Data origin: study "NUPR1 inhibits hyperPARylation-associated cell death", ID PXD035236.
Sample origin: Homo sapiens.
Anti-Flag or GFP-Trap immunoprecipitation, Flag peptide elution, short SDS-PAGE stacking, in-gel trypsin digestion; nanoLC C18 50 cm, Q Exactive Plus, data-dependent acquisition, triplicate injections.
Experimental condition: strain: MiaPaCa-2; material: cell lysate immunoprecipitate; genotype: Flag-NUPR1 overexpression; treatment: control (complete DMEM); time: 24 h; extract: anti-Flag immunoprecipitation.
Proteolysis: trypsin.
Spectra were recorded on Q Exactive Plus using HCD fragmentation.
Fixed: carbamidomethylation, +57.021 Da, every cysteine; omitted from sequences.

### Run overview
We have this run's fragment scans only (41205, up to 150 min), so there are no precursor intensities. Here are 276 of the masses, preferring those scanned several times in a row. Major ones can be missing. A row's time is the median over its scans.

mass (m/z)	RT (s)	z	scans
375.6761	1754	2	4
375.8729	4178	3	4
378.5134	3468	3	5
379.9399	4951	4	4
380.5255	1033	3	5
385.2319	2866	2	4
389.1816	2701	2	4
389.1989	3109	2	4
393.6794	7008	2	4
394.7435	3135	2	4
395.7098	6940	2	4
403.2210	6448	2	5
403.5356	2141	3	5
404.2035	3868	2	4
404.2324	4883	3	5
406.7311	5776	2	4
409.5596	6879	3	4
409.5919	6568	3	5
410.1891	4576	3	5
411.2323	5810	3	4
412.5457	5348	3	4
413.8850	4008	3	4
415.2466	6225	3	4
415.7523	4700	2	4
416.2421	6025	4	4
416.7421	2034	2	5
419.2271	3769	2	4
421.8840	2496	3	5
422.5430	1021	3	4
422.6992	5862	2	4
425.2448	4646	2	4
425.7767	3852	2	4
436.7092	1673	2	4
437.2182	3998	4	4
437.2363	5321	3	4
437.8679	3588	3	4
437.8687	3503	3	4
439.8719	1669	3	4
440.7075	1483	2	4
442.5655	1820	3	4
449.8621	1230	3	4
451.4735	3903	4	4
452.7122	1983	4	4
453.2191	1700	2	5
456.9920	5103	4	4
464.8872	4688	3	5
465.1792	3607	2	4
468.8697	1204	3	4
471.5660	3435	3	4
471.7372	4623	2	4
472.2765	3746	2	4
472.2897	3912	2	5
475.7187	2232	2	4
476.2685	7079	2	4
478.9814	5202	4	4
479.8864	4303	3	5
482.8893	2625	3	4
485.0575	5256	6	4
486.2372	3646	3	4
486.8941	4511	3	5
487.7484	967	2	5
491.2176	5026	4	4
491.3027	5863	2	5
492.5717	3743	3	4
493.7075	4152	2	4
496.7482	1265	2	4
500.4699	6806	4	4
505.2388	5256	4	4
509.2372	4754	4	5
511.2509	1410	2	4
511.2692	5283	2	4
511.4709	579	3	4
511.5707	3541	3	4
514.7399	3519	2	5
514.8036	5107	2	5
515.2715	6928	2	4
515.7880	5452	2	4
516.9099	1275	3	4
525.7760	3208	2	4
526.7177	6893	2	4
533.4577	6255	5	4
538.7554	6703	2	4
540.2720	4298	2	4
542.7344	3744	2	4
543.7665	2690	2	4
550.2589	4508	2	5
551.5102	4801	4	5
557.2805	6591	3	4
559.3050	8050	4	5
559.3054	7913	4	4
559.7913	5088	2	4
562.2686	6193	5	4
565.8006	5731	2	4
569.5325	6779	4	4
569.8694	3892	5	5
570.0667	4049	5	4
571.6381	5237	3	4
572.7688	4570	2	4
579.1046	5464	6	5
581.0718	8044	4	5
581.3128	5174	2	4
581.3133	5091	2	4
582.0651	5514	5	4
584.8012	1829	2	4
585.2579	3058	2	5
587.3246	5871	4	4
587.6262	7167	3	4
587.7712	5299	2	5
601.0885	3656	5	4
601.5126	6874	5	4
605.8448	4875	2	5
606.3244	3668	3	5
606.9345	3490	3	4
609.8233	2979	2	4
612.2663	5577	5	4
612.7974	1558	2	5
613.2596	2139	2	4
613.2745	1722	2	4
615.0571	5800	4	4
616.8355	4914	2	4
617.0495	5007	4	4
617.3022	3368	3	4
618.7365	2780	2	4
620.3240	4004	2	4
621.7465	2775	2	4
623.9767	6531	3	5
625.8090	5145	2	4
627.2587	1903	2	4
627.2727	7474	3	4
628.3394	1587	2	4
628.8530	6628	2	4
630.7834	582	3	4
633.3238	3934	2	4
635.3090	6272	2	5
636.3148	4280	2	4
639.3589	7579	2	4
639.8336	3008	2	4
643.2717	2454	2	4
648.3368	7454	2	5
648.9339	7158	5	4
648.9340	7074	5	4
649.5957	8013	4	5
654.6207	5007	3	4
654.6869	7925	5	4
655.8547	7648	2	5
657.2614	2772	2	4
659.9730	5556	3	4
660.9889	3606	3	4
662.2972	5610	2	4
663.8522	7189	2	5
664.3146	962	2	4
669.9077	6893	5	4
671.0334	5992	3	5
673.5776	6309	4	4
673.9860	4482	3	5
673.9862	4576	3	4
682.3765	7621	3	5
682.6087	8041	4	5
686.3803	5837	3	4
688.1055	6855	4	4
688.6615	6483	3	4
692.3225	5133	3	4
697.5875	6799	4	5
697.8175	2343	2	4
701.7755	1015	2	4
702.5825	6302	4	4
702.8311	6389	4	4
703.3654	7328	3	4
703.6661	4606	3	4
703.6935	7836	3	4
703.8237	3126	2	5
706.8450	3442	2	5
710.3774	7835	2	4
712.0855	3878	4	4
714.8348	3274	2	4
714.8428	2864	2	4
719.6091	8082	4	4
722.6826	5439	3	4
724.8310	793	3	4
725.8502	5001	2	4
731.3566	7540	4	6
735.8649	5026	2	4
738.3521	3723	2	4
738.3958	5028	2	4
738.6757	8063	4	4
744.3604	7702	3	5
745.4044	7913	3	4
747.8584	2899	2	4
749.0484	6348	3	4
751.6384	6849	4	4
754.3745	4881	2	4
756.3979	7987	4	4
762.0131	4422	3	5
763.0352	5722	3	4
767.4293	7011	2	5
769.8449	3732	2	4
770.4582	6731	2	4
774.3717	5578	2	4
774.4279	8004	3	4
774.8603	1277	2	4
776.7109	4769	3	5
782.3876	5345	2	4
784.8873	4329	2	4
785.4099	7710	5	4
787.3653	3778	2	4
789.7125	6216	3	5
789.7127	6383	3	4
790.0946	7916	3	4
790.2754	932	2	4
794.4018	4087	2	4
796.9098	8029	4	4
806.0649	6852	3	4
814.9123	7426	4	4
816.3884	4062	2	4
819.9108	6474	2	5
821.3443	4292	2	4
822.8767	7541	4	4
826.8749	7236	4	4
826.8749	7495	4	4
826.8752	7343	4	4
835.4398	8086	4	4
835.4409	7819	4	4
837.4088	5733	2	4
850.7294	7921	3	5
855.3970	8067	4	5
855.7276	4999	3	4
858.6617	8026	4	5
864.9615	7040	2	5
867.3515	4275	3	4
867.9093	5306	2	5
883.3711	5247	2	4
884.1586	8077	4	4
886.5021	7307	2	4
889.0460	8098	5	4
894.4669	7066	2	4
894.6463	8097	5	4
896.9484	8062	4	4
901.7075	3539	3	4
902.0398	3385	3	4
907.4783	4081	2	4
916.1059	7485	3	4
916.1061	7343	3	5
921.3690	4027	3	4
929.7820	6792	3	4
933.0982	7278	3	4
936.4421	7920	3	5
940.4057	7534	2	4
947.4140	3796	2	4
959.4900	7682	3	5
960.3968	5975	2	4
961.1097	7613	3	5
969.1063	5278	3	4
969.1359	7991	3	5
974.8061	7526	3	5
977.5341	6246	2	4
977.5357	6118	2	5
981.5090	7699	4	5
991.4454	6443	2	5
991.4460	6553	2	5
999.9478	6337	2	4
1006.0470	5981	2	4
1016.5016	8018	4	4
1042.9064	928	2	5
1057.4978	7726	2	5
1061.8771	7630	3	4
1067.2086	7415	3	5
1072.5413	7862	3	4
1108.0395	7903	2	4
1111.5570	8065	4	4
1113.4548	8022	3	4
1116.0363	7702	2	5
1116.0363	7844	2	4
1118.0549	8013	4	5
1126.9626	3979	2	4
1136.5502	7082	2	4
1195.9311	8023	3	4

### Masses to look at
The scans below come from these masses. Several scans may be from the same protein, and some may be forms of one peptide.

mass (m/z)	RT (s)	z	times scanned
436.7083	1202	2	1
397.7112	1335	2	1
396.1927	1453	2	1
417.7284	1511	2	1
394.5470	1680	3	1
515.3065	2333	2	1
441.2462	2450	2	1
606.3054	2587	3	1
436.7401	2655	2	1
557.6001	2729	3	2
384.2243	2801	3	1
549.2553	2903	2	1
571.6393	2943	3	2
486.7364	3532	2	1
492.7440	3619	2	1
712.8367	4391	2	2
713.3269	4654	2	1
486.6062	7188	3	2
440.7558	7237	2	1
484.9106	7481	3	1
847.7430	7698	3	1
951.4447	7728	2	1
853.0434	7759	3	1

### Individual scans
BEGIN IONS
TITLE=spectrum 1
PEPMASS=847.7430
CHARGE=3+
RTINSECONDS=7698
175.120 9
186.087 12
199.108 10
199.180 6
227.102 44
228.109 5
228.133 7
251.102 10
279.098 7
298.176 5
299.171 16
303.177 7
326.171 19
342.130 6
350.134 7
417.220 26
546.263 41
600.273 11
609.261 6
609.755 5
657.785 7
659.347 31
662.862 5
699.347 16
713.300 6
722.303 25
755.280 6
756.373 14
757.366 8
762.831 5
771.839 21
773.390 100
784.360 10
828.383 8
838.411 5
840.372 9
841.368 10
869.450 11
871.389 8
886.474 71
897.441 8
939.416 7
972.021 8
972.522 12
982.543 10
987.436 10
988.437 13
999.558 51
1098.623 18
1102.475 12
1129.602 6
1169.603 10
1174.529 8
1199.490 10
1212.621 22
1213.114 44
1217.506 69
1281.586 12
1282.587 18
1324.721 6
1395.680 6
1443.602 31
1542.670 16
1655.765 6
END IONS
Labelled peaks: 175.120 = y1 | 303.177 = y2 | 417.220 = y3 | 546.263 = y4 | 659.347 = y5 | 773.390 = y6 | 886.474 = y7 | 999.558 = y8 | 1098.623 = y9 | 1324.721 = y11 | 662.862 = y11^2+ | 279.098 = b2 | 350.134 = b3 | 600.273 = b5 | 699.347 = b6 | 756.373 = b7 | 871.389 = b8 | 1102.475 = b11 | 1217.506 = b12 | 609.261 = b12^2+ | 657.785 = b13^2+ | 1443.602 = b14 | 722.303 = b14^2+ | 1542.670 = b15 | 771.839 = b15^2+ | 1655.765 = b16 | 828.383 = b16^2+ | 869.450 = y7-17 | 982.543 = y8-17 | 1199.490 = b12-18 | 713.300 = b14-18^2+ | 762.831 = b15-18^2+ | 251.102 = a2 | 199.108 = PE-28 internal | 227.102 = PE internal | 228.133 = LN internal | 326.171 = PEV internal | 342.130 = DPE internal
Ranking:
  DYALHVGDGSSDPEVLLNIENQR (confidence 99%)
Protein: Supervillin (SVIL, O95425)

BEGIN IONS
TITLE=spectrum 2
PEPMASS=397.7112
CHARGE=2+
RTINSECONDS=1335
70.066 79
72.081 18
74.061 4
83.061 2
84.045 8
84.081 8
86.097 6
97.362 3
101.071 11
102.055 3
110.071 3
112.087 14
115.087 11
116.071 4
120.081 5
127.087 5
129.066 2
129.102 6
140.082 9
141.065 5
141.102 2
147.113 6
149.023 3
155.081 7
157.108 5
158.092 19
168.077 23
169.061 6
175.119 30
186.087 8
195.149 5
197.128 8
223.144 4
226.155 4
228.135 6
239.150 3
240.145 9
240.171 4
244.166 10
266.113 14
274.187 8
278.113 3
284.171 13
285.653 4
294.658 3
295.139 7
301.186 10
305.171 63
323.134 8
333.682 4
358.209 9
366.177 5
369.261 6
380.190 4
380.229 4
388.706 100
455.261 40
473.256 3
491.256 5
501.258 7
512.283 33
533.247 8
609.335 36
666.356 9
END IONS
Labelled peaks: 147.113 = y1 | 244.166 = y2 | 301.186 = y3 | 358.209 = y4 | 455.261 = y5 | 228.135 = y5^2+ | 512.283 = y6 | 609.335 = y7 | 305.171 = y7^2+ | 666.356 = y8 | 333.682 = y8^2+ | 186.087 = b2 | 129.102 = y1-18 | 226.155 = y2-18 | 168.077 = b2-18 | 169.061 = b2-17 | 266.113 = b3-17 | 323.134 = b4-17 | 533.247 = b7-18 | 101.071 = a1 | 158.092 = a2 | 388.706 = precursor-18^2+ | 127.087 = GP-28 internal | 155.081 = GP internal | 366.177 = PGPGG internal | 70.066 = imm P | 84.045 = imm Q-17 | 84.081 = imm K-17
Ranking:
  QGPGPGGPK (confidence 99%)
Protein: Splicing factor, proline- and glutamine-rich (SFPQ, P23246)

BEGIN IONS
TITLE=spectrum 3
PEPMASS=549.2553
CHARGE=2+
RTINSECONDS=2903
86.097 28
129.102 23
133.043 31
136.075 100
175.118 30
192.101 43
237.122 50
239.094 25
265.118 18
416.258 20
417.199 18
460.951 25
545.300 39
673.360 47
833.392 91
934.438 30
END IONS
Labelled peaks: 175.118 = y1 | 416.258 = y3 | 545.300 = y4 | 673.360 = y5 | 833.392 = y6 | 417.199 = y6^2+ | 934.438 = y7 | 265.118 = b2 | 237.122 = a2 | 86.097 = imm L/I | 133.043 = imm C(cam) | 136.075 = imm Y
Ranking:
  YTCQELQR (confidence 99%)
Protein: THO complex subunit 5 (THOC5, Q13769)

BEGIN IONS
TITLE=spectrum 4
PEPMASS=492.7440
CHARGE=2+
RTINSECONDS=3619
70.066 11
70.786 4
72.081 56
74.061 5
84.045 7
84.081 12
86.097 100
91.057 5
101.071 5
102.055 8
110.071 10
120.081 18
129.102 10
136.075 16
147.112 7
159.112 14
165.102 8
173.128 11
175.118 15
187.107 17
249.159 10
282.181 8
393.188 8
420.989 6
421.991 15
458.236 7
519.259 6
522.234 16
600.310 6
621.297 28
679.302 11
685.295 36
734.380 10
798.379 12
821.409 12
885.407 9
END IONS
Labelled peaks: 175.118 = y1 | 393.188 = y3 | 522.234 = y4 | 685.295 = y5 | 798.379 = y6 | 885.407 = y7 | 187.107 = b2 | 458.236 = y4-64 | 621.297 = y5-64 | 734.380 = y6-64 | 821.409 = y7-64 | 282.181 = b3-18 | 159.112 = a2 | 72.081 = imm V | 84.045 = imm E-18 | 86.097 = imm L/I | 102.055 = imm E | 136.075 = imm Y
Ranking:
  VSIYEAM[+15.9949]R (confidence 99%)
Protein: Plectin (PLEC, Q15149)

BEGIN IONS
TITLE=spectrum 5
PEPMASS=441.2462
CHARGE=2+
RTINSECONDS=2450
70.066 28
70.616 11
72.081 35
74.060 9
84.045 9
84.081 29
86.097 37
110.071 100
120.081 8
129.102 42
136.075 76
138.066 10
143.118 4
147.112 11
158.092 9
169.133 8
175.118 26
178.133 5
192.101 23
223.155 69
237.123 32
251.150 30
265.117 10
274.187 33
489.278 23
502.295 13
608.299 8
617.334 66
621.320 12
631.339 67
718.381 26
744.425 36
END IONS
Labelled peaks: 175.118 = y1 | 274.187 = y2 | 502.295 = y4 | 631.339 = y5 | 744.425 = y6 | 251.150 = b2 | 608.299 = b5 | 158.092 = y1-17 | 223.155 = a2 | 72.081 = imm V | 84.045 = imm E-18 | 86.097 = imm L/I | 110.071 = imm H
Ranking:
  HIEVEVR (confidence 99%)
Protein: Nucleolar protein 11 (NOL11, Q9H8H0)

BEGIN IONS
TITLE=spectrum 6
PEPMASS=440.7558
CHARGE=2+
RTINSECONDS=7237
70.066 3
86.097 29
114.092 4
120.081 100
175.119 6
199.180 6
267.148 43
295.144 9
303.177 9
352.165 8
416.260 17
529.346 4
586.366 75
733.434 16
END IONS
Labelled peaks: 175.119 = y1 | 303.177 = y3 | 416.260 = y4 | 529.346 = y5 | 586.366 = y6 | 733.434 = y7 | 295.144 = b2 | 352.165 = b3 | 267.148 = a2 | 86.097 = imm L/I | 120.081 = imm F
Ranking:
  FFGLLAGR (confidence 99%)
Protein: Pre-mRNA-splicing factor CWC22 homolog (CWC22, Q9HCG8)

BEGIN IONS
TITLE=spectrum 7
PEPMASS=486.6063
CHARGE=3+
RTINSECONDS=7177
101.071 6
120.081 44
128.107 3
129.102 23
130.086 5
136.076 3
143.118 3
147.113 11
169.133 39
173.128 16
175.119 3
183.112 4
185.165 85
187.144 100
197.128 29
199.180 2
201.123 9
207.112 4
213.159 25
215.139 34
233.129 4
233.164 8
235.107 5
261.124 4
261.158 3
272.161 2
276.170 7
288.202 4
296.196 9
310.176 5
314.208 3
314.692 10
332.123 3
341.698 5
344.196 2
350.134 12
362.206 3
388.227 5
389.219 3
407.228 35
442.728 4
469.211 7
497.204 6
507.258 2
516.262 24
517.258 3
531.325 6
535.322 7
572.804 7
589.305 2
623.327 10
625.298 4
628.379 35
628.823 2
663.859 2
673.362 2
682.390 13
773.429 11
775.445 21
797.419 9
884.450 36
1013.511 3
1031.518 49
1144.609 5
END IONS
Labelled peaks: 147.113 = y1 | 310.176 = y2 | 407.228 = y3 | 535.322 = y4 | 682.390 = y5 | 341.698 = y5^2+ | 797.419 = y6 | 884.450 = y7 | 442.728 = y7^2+ | 1031.518 = y8 | 516.262 = y8^2+ | 1144.609 = y9 | 572.804 = y9^2+ | 623.327 = y10^2+ | 213.159 = b2 | 314.208 = b3 | 129.102 = y1-18 | 130.086 = y1-17 | 389.219 = y3-18 | 1013.511 = y8-18 | 507.258 = y8-18^2+ | 663.859 = y11-18^2+ | 296.196 = b3-18 | 185.165 = a2 | 173.128 = VT-28 internal | 183.112 = VT-18 internal | 187.144 = TL-28 internal | 197.128 = TL-18 internal | 201.123 = VT internal | 207.112 = FS-28 internal | 215.139 = TL internal | 233.129 = PY-28 internal | 233.164 = LF-28 internal | 235.107 = FS internal | 261.124 = PY internal | 261.158 = LF internal | 276.170 = FK internal | 332.123 = FSD-18 internal | 344.196 = TLF-18 internal | 350.134 = FSD internal | 362.206 = TLF internal | 497.204 = FSDF internal | 120.081 = imm F | 136.076 = imm Y
Ranking:
  IVTLFSDFKPYK (confidence 99%)
Protein: CD109 antigen (CD109, Q6YHK3)

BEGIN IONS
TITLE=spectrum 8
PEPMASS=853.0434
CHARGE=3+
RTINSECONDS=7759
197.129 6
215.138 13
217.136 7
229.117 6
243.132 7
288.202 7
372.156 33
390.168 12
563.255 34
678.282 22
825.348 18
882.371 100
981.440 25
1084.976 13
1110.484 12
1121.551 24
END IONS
Labelled peaks: 563.255 = y4 | 678.282 = y5 | 825.348 = y6 | 882.371 = y7 | 981.440 = y8 | 1110.484 = y9 | 243.132 = b2 | 390.168 = b3 | 372.156 = b3-18 | 215.138 = a2 | 229.117 = EV internal
Ranking:
  ELM[+15.9949]WLNEKEEEEVGFDWSDR (confidence 90%)
Protein: Plectin (PLEC, Q15149)

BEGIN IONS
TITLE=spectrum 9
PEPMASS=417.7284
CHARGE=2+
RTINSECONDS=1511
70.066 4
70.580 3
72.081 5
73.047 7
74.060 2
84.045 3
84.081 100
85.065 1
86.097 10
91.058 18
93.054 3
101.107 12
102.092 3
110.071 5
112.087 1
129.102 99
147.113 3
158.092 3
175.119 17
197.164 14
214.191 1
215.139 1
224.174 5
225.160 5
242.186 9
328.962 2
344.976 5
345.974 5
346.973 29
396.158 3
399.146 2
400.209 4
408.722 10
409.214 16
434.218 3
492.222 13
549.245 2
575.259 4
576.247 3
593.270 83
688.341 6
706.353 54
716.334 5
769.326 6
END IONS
Labelled peaks: 175.119 = y1 | 492.222 = y4 | 593.270 = y5 | 706.353 = y6 | 242.186 = b2 | 158.092 = y1-17 | 575.259 = y5-18 | 576.247 = y5-17 | 688.341 = y6-18 | 224.174 = b2-18 | 225.160 = b2-17 | 101.107 = a1 | 214.191 = a2 | 408.722 = precursor-18^2+ | 409.214 = precursor-17^2+ | 215.139 = LT internal | 74.060 = imm T | 84.045 = imm E-18 | 84.081 = imm K-17 | 86.097 = imm L/I | 112.087 = imm R-17
Ranking:
  KLTGMER (confidence 85%)

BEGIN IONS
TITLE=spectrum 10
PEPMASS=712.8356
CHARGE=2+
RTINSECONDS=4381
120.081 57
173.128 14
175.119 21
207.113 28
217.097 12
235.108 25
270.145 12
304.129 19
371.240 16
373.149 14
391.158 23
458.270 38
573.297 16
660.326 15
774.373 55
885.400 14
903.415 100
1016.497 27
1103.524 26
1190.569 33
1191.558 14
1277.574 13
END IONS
Labelled peaks: 175.119 = y1 | 371.240 = y3 | 458.270 = y4 | 573.297 = y5 | 660.326 = y6 | 774.373 = y7 | 903.415 = y8 | 1016.497 = y9 | 1103.524 = y10 | 1190.569 = y11 | 1277.574 = y12 | 235.108 = b2 | 885.400 = y8-18 | 217.097 = b2-18 | 304.129 = b3-18 | 391.158 = b4-18 | 207.113 = a2 | 120.081 = imm F
Ranking:
  FSSSIENSDSPVR (confidence 99%)
Protein: Supervillin (SVIL, O95425)

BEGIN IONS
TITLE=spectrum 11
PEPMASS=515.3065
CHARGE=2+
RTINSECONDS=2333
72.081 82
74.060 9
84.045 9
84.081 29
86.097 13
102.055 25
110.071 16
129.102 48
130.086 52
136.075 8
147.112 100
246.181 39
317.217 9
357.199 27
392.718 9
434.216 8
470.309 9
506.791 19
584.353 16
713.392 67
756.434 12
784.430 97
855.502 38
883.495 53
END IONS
Labelled peaks: 147.112 = y1 | 246.181 = y2 | 317.217 = y3 | 470.309 = b4 | 584.353 = b5 | 713.392 = b6 | 357.199 = b6^2+ | 784.430 = b7 | 392.718 = b7^2+ | 883.495 = b8 | 129.102 = y1-18 | 130.086 = y1-17 | 756.434 = a7 | 855.502 = a8 | 506.791 = precursor-17^2+ | 72.081 = imm V | 74.060 = imm T | 84.045 = imm E-18 | 84.081 = imm K-17 | 86.097 = imm L/I | 102.055 = imm E
Ranking:
  RLTVNEAVK (confidence 99%)
Protein: Plectin (PLEC, Q15149)

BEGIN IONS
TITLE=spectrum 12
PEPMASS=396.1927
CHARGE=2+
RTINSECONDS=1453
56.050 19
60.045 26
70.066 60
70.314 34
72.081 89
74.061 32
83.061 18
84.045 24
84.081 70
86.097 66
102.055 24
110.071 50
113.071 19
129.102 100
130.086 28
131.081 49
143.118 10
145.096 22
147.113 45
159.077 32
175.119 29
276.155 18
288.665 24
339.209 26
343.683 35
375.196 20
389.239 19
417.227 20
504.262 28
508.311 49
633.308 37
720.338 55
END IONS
Labelled peaks: 147.113 = y1 | 276.155 = y2 | 389.239 = y3 | 504.262 = y4 | 633.308 = y5 | 720.338 = y6 | 159.077 = b2 | 129.102 = y1-18 | 130.086 = y1-17 | 131.081 = a2 | 60.045 = imm S | 84.045 = imm E-18 | 84.081 = imm K-17 | 86.097 = imm L/I | 102.055 = imm E
Ranking:
  ASEDLEK (confidence 98%)
Protein: Histone acetyltransferase KAT7 (KAT7, O95251) (or a close relative)

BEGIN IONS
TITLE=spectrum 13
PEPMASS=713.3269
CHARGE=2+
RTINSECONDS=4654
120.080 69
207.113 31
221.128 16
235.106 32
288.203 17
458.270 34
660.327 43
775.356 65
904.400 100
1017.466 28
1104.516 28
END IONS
Against scan 10, the neutral mass is about 0.98 Da heavier. Recurring here: that scan's b2, y4 and y6. Shifted by that mass: scan 10's y7 to 775.356, y8 to 904.400, y9 to 1017.466, y10 to 1104.516.
Labelled peaks: 458.270 = y4 | 660.327 = y6 | 775.356 = y7 | 904.400 = y8 | 1017.466 = y9 | 1104.516 = y10 | 235.106 = b2 | 207.113 = a2 | 120.080 = imm F
Ranking:
  FSSSIEN[+0.9840]SDSPVR (confidence 99%)
Protein: Supervillin (SVIL, O95425)

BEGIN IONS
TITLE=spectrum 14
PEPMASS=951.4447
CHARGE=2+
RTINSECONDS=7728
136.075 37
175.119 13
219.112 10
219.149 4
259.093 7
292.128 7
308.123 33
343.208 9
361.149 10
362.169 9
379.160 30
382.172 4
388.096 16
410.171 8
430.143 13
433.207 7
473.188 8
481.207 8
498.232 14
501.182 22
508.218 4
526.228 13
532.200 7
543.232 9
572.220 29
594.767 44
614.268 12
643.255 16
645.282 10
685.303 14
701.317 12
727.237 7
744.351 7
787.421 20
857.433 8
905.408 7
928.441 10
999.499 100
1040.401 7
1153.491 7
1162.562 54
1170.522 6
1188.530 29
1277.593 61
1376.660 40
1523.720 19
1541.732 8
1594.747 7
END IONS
Labelled peaks: 175.119 = y1 | 787.421 = y6 | 999.499 = y8 | 1162.562 = y9 | 1277.593 = y10 | 1376.660 = y11 | 1523.720 = y12 | 1594.747 = y13 | 308.123 = b3 | 379.160 = b4 | 526.228 = b5 | 361.149 = b4-18 | 508.218 = b5-18 | 498.232 = a5 | 219.112 = AF internal | 292.128 = GYA internal | 362.169 = FVD internal | 382.172 = YAF internal | 433.207 = AFVD internal | 136.075 = imm Y
Ranking:
  SGYAFVDYPDQNWAIR (confidence 99%)
Protein: Insulin-like growth factor 2 mRNA-binding protein 2 (IGF2BP2, Q9Y6M1)

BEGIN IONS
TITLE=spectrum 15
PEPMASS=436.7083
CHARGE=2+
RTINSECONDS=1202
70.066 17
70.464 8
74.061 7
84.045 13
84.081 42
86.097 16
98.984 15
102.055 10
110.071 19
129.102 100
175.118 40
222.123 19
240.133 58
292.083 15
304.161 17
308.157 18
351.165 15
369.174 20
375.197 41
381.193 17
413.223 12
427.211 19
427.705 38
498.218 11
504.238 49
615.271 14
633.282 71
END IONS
Labelled peaks: 175.118 = y1 | 304.161 = y2 | 375.197 = y3 | 504.238 = y4 | 633.282 = y5 | 381.193 = y6^2+ | 240.133 = b2 | 369.174 = b3 | 498.218 = b4 | 615.271 = y5-18 | 222.123 = b2-18 | 351.165 = b3-18 | 84.045 = a1 | 427.705 = precursor-18^2+ | 84.081 = imm K-17 | 102.055 = imm E
Ranking:
  [-17.0265]-QKEEAER (confidence 99%)
Protein: Plectin (PLEC, Q15149)

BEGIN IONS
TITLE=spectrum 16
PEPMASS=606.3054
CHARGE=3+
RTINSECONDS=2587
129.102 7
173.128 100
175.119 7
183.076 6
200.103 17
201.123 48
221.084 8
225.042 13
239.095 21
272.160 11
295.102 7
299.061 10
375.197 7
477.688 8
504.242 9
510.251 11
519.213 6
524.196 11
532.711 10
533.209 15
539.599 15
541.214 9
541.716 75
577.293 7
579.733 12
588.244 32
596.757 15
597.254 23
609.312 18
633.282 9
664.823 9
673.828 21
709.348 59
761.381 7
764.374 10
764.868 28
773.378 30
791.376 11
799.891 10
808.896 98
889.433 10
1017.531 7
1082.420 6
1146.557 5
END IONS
Compared with scan 15, the neutral mass is about 944.49 Da heavier. The peaks in common include that scan's y1, y3, y4 and y5.
Labelled peaks: 175.119 = y1 | 375.197 = y3 | 504.242 = y4 | 633.282 = y5 | 761.381 = y6 | 889.433 = y7 | 1017.531 = y8 | 609.312 = y10^2+ | 673.828 = y11^2+ | 709.348 = y12^2+ | 773.378 = y13^2+ | 808.896 = y14^2+ | 539.599 = y14^3+ | 577.293 = y15^3+ | 201.123 = b2 | 272.160 = b3 | 664.823 = y11-18^2+ | 764.374 = y13-18^2+ | 764.868 = y13-17^2+ | 799.891 = y14-18^2+ | 173.128 = a2 | 200.103 = AQ internal
Ranking:
  SLAQAEAEKQKEEAER (confidence 99%)
Protein: Plectin (PLEC, Q15149)

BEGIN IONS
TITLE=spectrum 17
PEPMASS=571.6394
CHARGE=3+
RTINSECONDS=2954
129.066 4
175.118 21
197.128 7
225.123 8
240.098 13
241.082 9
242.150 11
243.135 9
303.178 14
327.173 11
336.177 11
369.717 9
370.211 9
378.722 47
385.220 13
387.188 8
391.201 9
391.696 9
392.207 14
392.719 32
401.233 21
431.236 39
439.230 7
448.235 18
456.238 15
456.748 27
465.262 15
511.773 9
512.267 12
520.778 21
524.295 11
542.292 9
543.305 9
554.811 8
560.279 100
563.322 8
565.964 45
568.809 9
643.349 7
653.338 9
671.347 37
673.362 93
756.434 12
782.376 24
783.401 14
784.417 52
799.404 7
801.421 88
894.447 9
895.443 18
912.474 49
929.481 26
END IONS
Labelled peaks: 175.118 = y1 | 303.178 = y2 | 431.236 = y3 | 560.279 = y4 | 673.362 = y5 | 801.421 = y6 | 929.481 = y7 | 671.347 = b5 | 336.177 = b5^2+ | 392.719 = b6^2+ | 456.748 = b7^2+ | 520.778 = b8^2+ | 392.207 = y6-18^2+ | 456.238 = y7-18^2+ | 524.295 = b4-18 | 653.338 = b5-18 | 327.173 = b5-18^2+ | 448.235 = b7-17^2+ | 511.773 = b8-18^2+ | 512.267 = b8-17^2+ | 568.809 = b9-17^2+ | 643.349 = a5 | 565.964 = precursor-17^3+ | 225.123 = EL-18 internal | 242.150 = LQ internal | 243.135 = EL internal | 370.211 = LQQ internal
Ranking:
  RKQEELQQLEQQR (confidence 99%)
Protein: Plectin (PLEC, Q15149)

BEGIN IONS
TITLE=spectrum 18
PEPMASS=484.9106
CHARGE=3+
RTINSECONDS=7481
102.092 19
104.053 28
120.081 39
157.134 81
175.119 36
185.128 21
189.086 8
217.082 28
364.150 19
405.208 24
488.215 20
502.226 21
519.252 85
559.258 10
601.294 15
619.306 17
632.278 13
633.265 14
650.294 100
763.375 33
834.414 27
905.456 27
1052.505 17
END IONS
Labelled peaks: 175.119 = y1 | 405.208 = y3 | 519.252 = y4 | 650.294 = y5 | 763.375 = y6 | 834.414 = y7 | 905.456 = y8 | 185.128 = b2 | 619.306 = b6 | 502.226 = y4-17 | 632.278 = y5-18 | 633.265 = y5-17 | 601.294 = b6-18 | 157.134 = a2 | 189.086 = SE-28 internal | 217.082 = SE internal | 364.150 = SEF internal | 104.053 = imm M | 120.081 = imm F
Ranking:
  ALSEFAALMNTER (confidence 99%)
Protein: CD109 antigen (CD109, Q6YHK3)

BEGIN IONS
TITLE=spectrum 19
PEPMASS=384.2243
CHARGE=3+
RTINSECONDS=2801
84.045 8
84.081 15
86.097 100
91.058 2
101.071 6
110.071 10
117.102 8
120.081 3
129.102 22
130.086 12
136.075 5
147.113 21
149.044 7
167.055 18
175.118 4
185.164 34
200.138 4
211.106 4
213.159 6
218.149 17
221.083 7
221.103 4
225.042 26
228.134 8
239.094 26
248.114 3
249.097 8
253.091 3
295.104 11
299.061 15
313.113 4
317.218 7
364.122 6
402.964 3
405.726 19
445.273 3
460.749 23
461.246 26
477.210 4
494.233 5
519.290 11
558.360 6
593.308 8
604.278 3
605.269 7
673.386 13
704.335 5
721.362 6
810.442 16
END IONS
Labelled peaks: 147.113 = y1 | 218.149 = y2 | 317.218 = y3 | 445.273 = y4 | 558.360 = y5 | 673.386 = y6 | 810.442 = y7 | 405.726 = y7^2+ | 519.290 = y9^2+ | 213.159 = b2 | 593.308 = b5 | 129.102 = y1-18 | 130.086 = y1-17 | 200.138 = y2-18 | 460.749 = y8-18^2+ | 461.246 = b4-17 | 185.164 = a2 | 228.134 = VQ internal | 253.091 = HD internal | 494.233 = QHDL internal | 84.045 = imm Q-17 | 84.081 = imm K-17 | 86.097 = imm L/I | 101.071 = imm Q | 110.071 = imm H
Ranking:
  LVQHDLQVAK (confidence 99%)
Protein: Coiled-coil domain-containing protein 50 (CCDC50, Q8IVM0)

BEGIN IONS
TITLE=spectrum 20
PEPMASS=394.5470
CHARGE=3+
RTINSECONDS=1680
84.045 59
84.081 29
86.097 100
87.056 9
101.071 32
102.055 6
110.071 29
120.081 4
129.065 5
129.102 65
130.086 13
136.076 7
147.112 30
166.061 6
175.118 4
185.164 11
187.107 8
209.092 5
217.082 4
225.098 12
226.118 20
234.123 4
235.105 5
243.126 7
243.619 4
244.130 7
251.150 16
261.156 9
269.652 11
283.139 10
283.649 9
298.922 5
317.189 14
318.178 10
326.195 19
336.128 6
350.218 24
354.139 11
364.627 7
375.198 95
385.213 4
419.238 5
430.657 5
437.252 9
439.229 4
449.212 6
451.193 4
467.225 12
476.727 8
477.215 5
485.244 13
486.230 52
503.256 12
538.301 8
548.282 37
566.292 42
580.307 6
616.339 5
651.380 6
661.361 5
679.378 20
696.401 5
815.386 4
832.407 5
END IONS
Labelled peaks: 147.112 = y1 | 261.156 = y2 | 318.178 = y3 | 375.198 = y4 | 503.256 = y5 | 616.339 = y6 | 832.407 = y8 | 485.244 = y9^2+ | 350.218 = b3 | 437.252 = b4 | 566.292 = b5 | 283.649 = b5^2+ | 679.378 = b6 | 129.102 = y1-18 | 130.086 = y1-17 | 244.130 = y2-17 | 486.230 = y5-17 | 243.619 = y5-17^2+ | 815.386 = y8-17 | 476.727 = y9-17^2+ | 419.238 = b4-18 | 548.282 = b5-18 | 661.361 = b6-18 | 185.164 = a2 | 538.301 = a5 | 651.380 = a6 | 217.082 = SE internal | 225.098 = HS internal | 251.150 = IH internal | 336.128 = HSE-18 internal | 354.139 = HSE internal | 467.225 = IHSE internal | 84.045 = imm E-18 | 84.081 = imm K-17 | 86.097 = imm L/I | 87.056 = imm N | 101.071 = imm Q | 102.055 = imm E | 110.071 = imm H
Ranking:
  VIHSELQGGNK (confidence 99%)
Protein: CD109 antigen (CD109, Q6YHK3)

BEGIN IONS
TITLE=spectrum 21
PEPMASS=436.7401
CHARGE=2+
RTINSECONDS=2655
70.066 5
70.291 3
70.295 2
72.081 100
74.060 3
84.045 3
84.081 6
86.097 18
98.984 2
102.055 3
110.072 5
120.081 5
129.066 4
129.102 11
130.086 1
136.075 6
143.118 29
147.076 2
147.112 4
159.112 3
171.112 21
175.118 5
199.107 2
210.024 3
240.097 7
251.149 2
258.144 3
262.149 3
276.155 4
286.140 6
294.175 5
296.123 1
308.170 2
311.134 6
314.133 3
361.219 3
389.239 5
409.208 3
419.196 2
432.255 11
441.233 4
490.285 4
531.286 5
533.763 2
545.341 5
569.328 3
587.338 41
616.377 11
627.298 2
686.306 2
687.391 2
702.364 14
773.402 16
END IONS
Labelled peaks: 147.112 = y1 | 276.155 = y2 | 389.239 = y3 | 490.285 = y4 | 587.338 = y5 | 294.175 = y5^2+ | 702.364 = y6 | 773.402 = y7 | 171.112 = b2 | 286.140 = b3 | 129.102 = y1-18 | 130.086 = y1-17 | 569.328 = y5-18 | 143.118 = a2 | 258.144 = a3 | 199.107 = PT internal | 296.123 = DPT-18 internal | 314.133 = DPT internal | 441.233 = PTLE internal | 70.066 = imm P | 72.081 = imm V | 74.060 = imm T | 84.045 = imm E-18 | 84.081 = imm K-17 | 86.097 = imm L/I | 102.055 = imm E
Ranking:
  VADPTLEK (confidence 99%)
Protein: Inositol 1,4,5-trisphosphate-gated calcium channel ITPR3 (ITPR3, Q14573)

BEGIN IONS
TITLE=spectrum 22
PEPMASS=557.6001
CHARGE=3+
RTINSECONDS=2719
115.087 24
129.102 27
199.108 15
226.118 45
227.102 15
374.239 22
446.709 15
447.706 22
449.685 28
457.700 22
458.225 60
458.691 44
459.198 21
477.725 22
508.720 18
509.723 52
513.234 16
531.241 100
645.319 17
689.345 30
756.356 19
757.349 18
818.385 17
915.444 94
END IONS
Labelled peaks: 374.239 = y4 | 689.345 = y7 | 818.385 = y8 | 915.444 = y9 | 458.225 = y9^2+ | 531.241 = b5 | 756.356 = b7 | 129.102 = y1-18 | 513.234 = b5-18 | 199.108 = PE-28 internal | 226.118 = PQ internal | 227.102 = PE internal
Ranking:
  KEASDPQPEEADGGLK (confidence 90%)
Protein: F-actin-capping protein subunit alpha-1 (CAPZA1, P52907)

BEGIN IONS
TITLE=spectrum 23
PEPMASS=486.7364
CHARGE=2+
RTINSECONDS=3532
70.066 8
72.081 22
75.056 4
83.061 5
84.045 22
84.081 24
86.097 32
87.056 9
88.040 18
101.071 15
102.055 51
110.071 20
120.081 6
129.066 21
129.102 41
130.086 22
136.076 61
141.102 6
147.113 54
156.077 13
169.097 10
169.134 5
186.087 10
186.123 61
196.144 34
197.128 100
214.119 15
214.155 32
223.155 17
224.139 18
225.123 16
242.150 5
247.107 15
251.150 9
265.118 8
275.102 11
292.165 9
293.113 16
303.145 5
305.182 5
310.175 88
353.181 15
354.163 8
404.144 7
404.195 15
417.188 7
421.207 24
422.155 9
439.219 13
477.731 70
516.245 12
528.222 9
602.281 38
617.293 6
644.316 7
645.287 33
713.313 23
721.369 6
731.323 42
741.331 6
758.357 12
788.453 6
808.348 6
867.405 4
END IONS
Labelled peaks: 147.113 = y1 | 310.175 = y2 | 439.219 = y3 | 602.281 = y4 | 731.323 = y5 | 242.150 = b2 | 129.102 = y1-18 | 130.086 = y1-17 | 292.165 = y2-18 | 421.207 = y3-18 | 713.313 = y5-18 | 224.139 = b2-18 | 225.123 = b2-17 | 353.181 = b3-18 | 354.163 = b3-17 | 516.245 = b4-18 | 645.287 = b5-18 | 808.348 = b6-18 | 101.071 = a1 | 214.155 = a2 | 477.731 = precursor-18^2+ | 265.118 = EY-28 internal | 275.102 = EY-18 internal | 293.113 = EY internal | 404.144 = EYE-18 internal | 422.155 = EYE internal | 84.045 = imm E-18 | 84.081 = imm K-17 | 86.097 = imm L/I | 102.055 = imm E | 136.076 = imm Y
Ranking:
  QIEYEYK (confidence 99%)
Protein: Lamin-B1 (LMNB1, P20700)

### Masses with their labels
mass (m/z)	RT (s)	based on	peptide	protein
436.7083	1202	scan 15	[-17.0265]-QKEEAER	PLEC
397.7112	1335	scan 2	QGPGPGGPK	SFPQ
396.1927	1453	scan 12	ASEDLEK	KAT7 (or a close relative)
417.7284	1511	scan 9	KLTGMER	-
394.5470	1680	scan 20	VIHSELQGGNK	CD109
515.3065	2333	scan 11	RLTVNEAVK	PLEC
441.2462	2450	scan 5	HIEVEVR	NOL11
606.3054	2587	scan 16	SLAQAEAEKQKEEAER	PLEC
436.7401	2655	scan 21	VADPTLEK	ITPR3
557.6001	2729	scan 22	KEASDPQPEEADGGLK	CAPZA1
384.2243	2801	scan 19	LVQHDLQVAK	CCDC50
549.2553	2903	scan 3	YTCQELQR	THOC5
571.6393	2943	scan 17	RKQEELQQLEQQR	PLEC
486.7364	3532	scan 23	QIEYEYK	LMNB1
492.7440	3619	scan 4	VSIYEAM[+15.9949]R	PLEC
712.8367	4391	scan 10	FSSSIENSDSPVR	SVIL
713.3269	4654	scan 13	FSSSIEN[+0.9840]SDSPVR	SVIL
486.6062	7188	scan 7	IVTLFSDFKPYK	CD109
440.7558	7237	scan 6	FFGLLAGR	CWC22
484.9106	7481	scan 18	ALSEFAALMNTER	CD109
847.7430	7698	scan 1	DYALHVGDGSSDPEVLLNIENQR	SVIL
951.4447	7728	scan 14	SGYAFVDYPDQNWAIR	IGF2BP2
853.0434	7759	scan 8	ELM[+15.9949]WLNEKEEEEVGFDWSDR	PLEC

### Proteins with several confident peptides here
- Scans 1, 10 and 13: 2 peptides of Supervillin (SVIL, O95425). These scans cover residues 184-206 and 911-923 of its 2214 residues.
- Scans 4, 8, 11, 15, 16 and 17: 6 peptides of Plectin (PLEC, Q15149). These scans cover residues 765-784, 1793-1808, 2705-2717, 2884-2892 and 3506-3513 of its 4684 residues.
- Scans 7, 18 and 20: 3 peptides of CD109 antigen (CD109, Q6YHK3). These scans cover residues 150-161, 1033-1043 and 1190-1202 of its 1445 residues.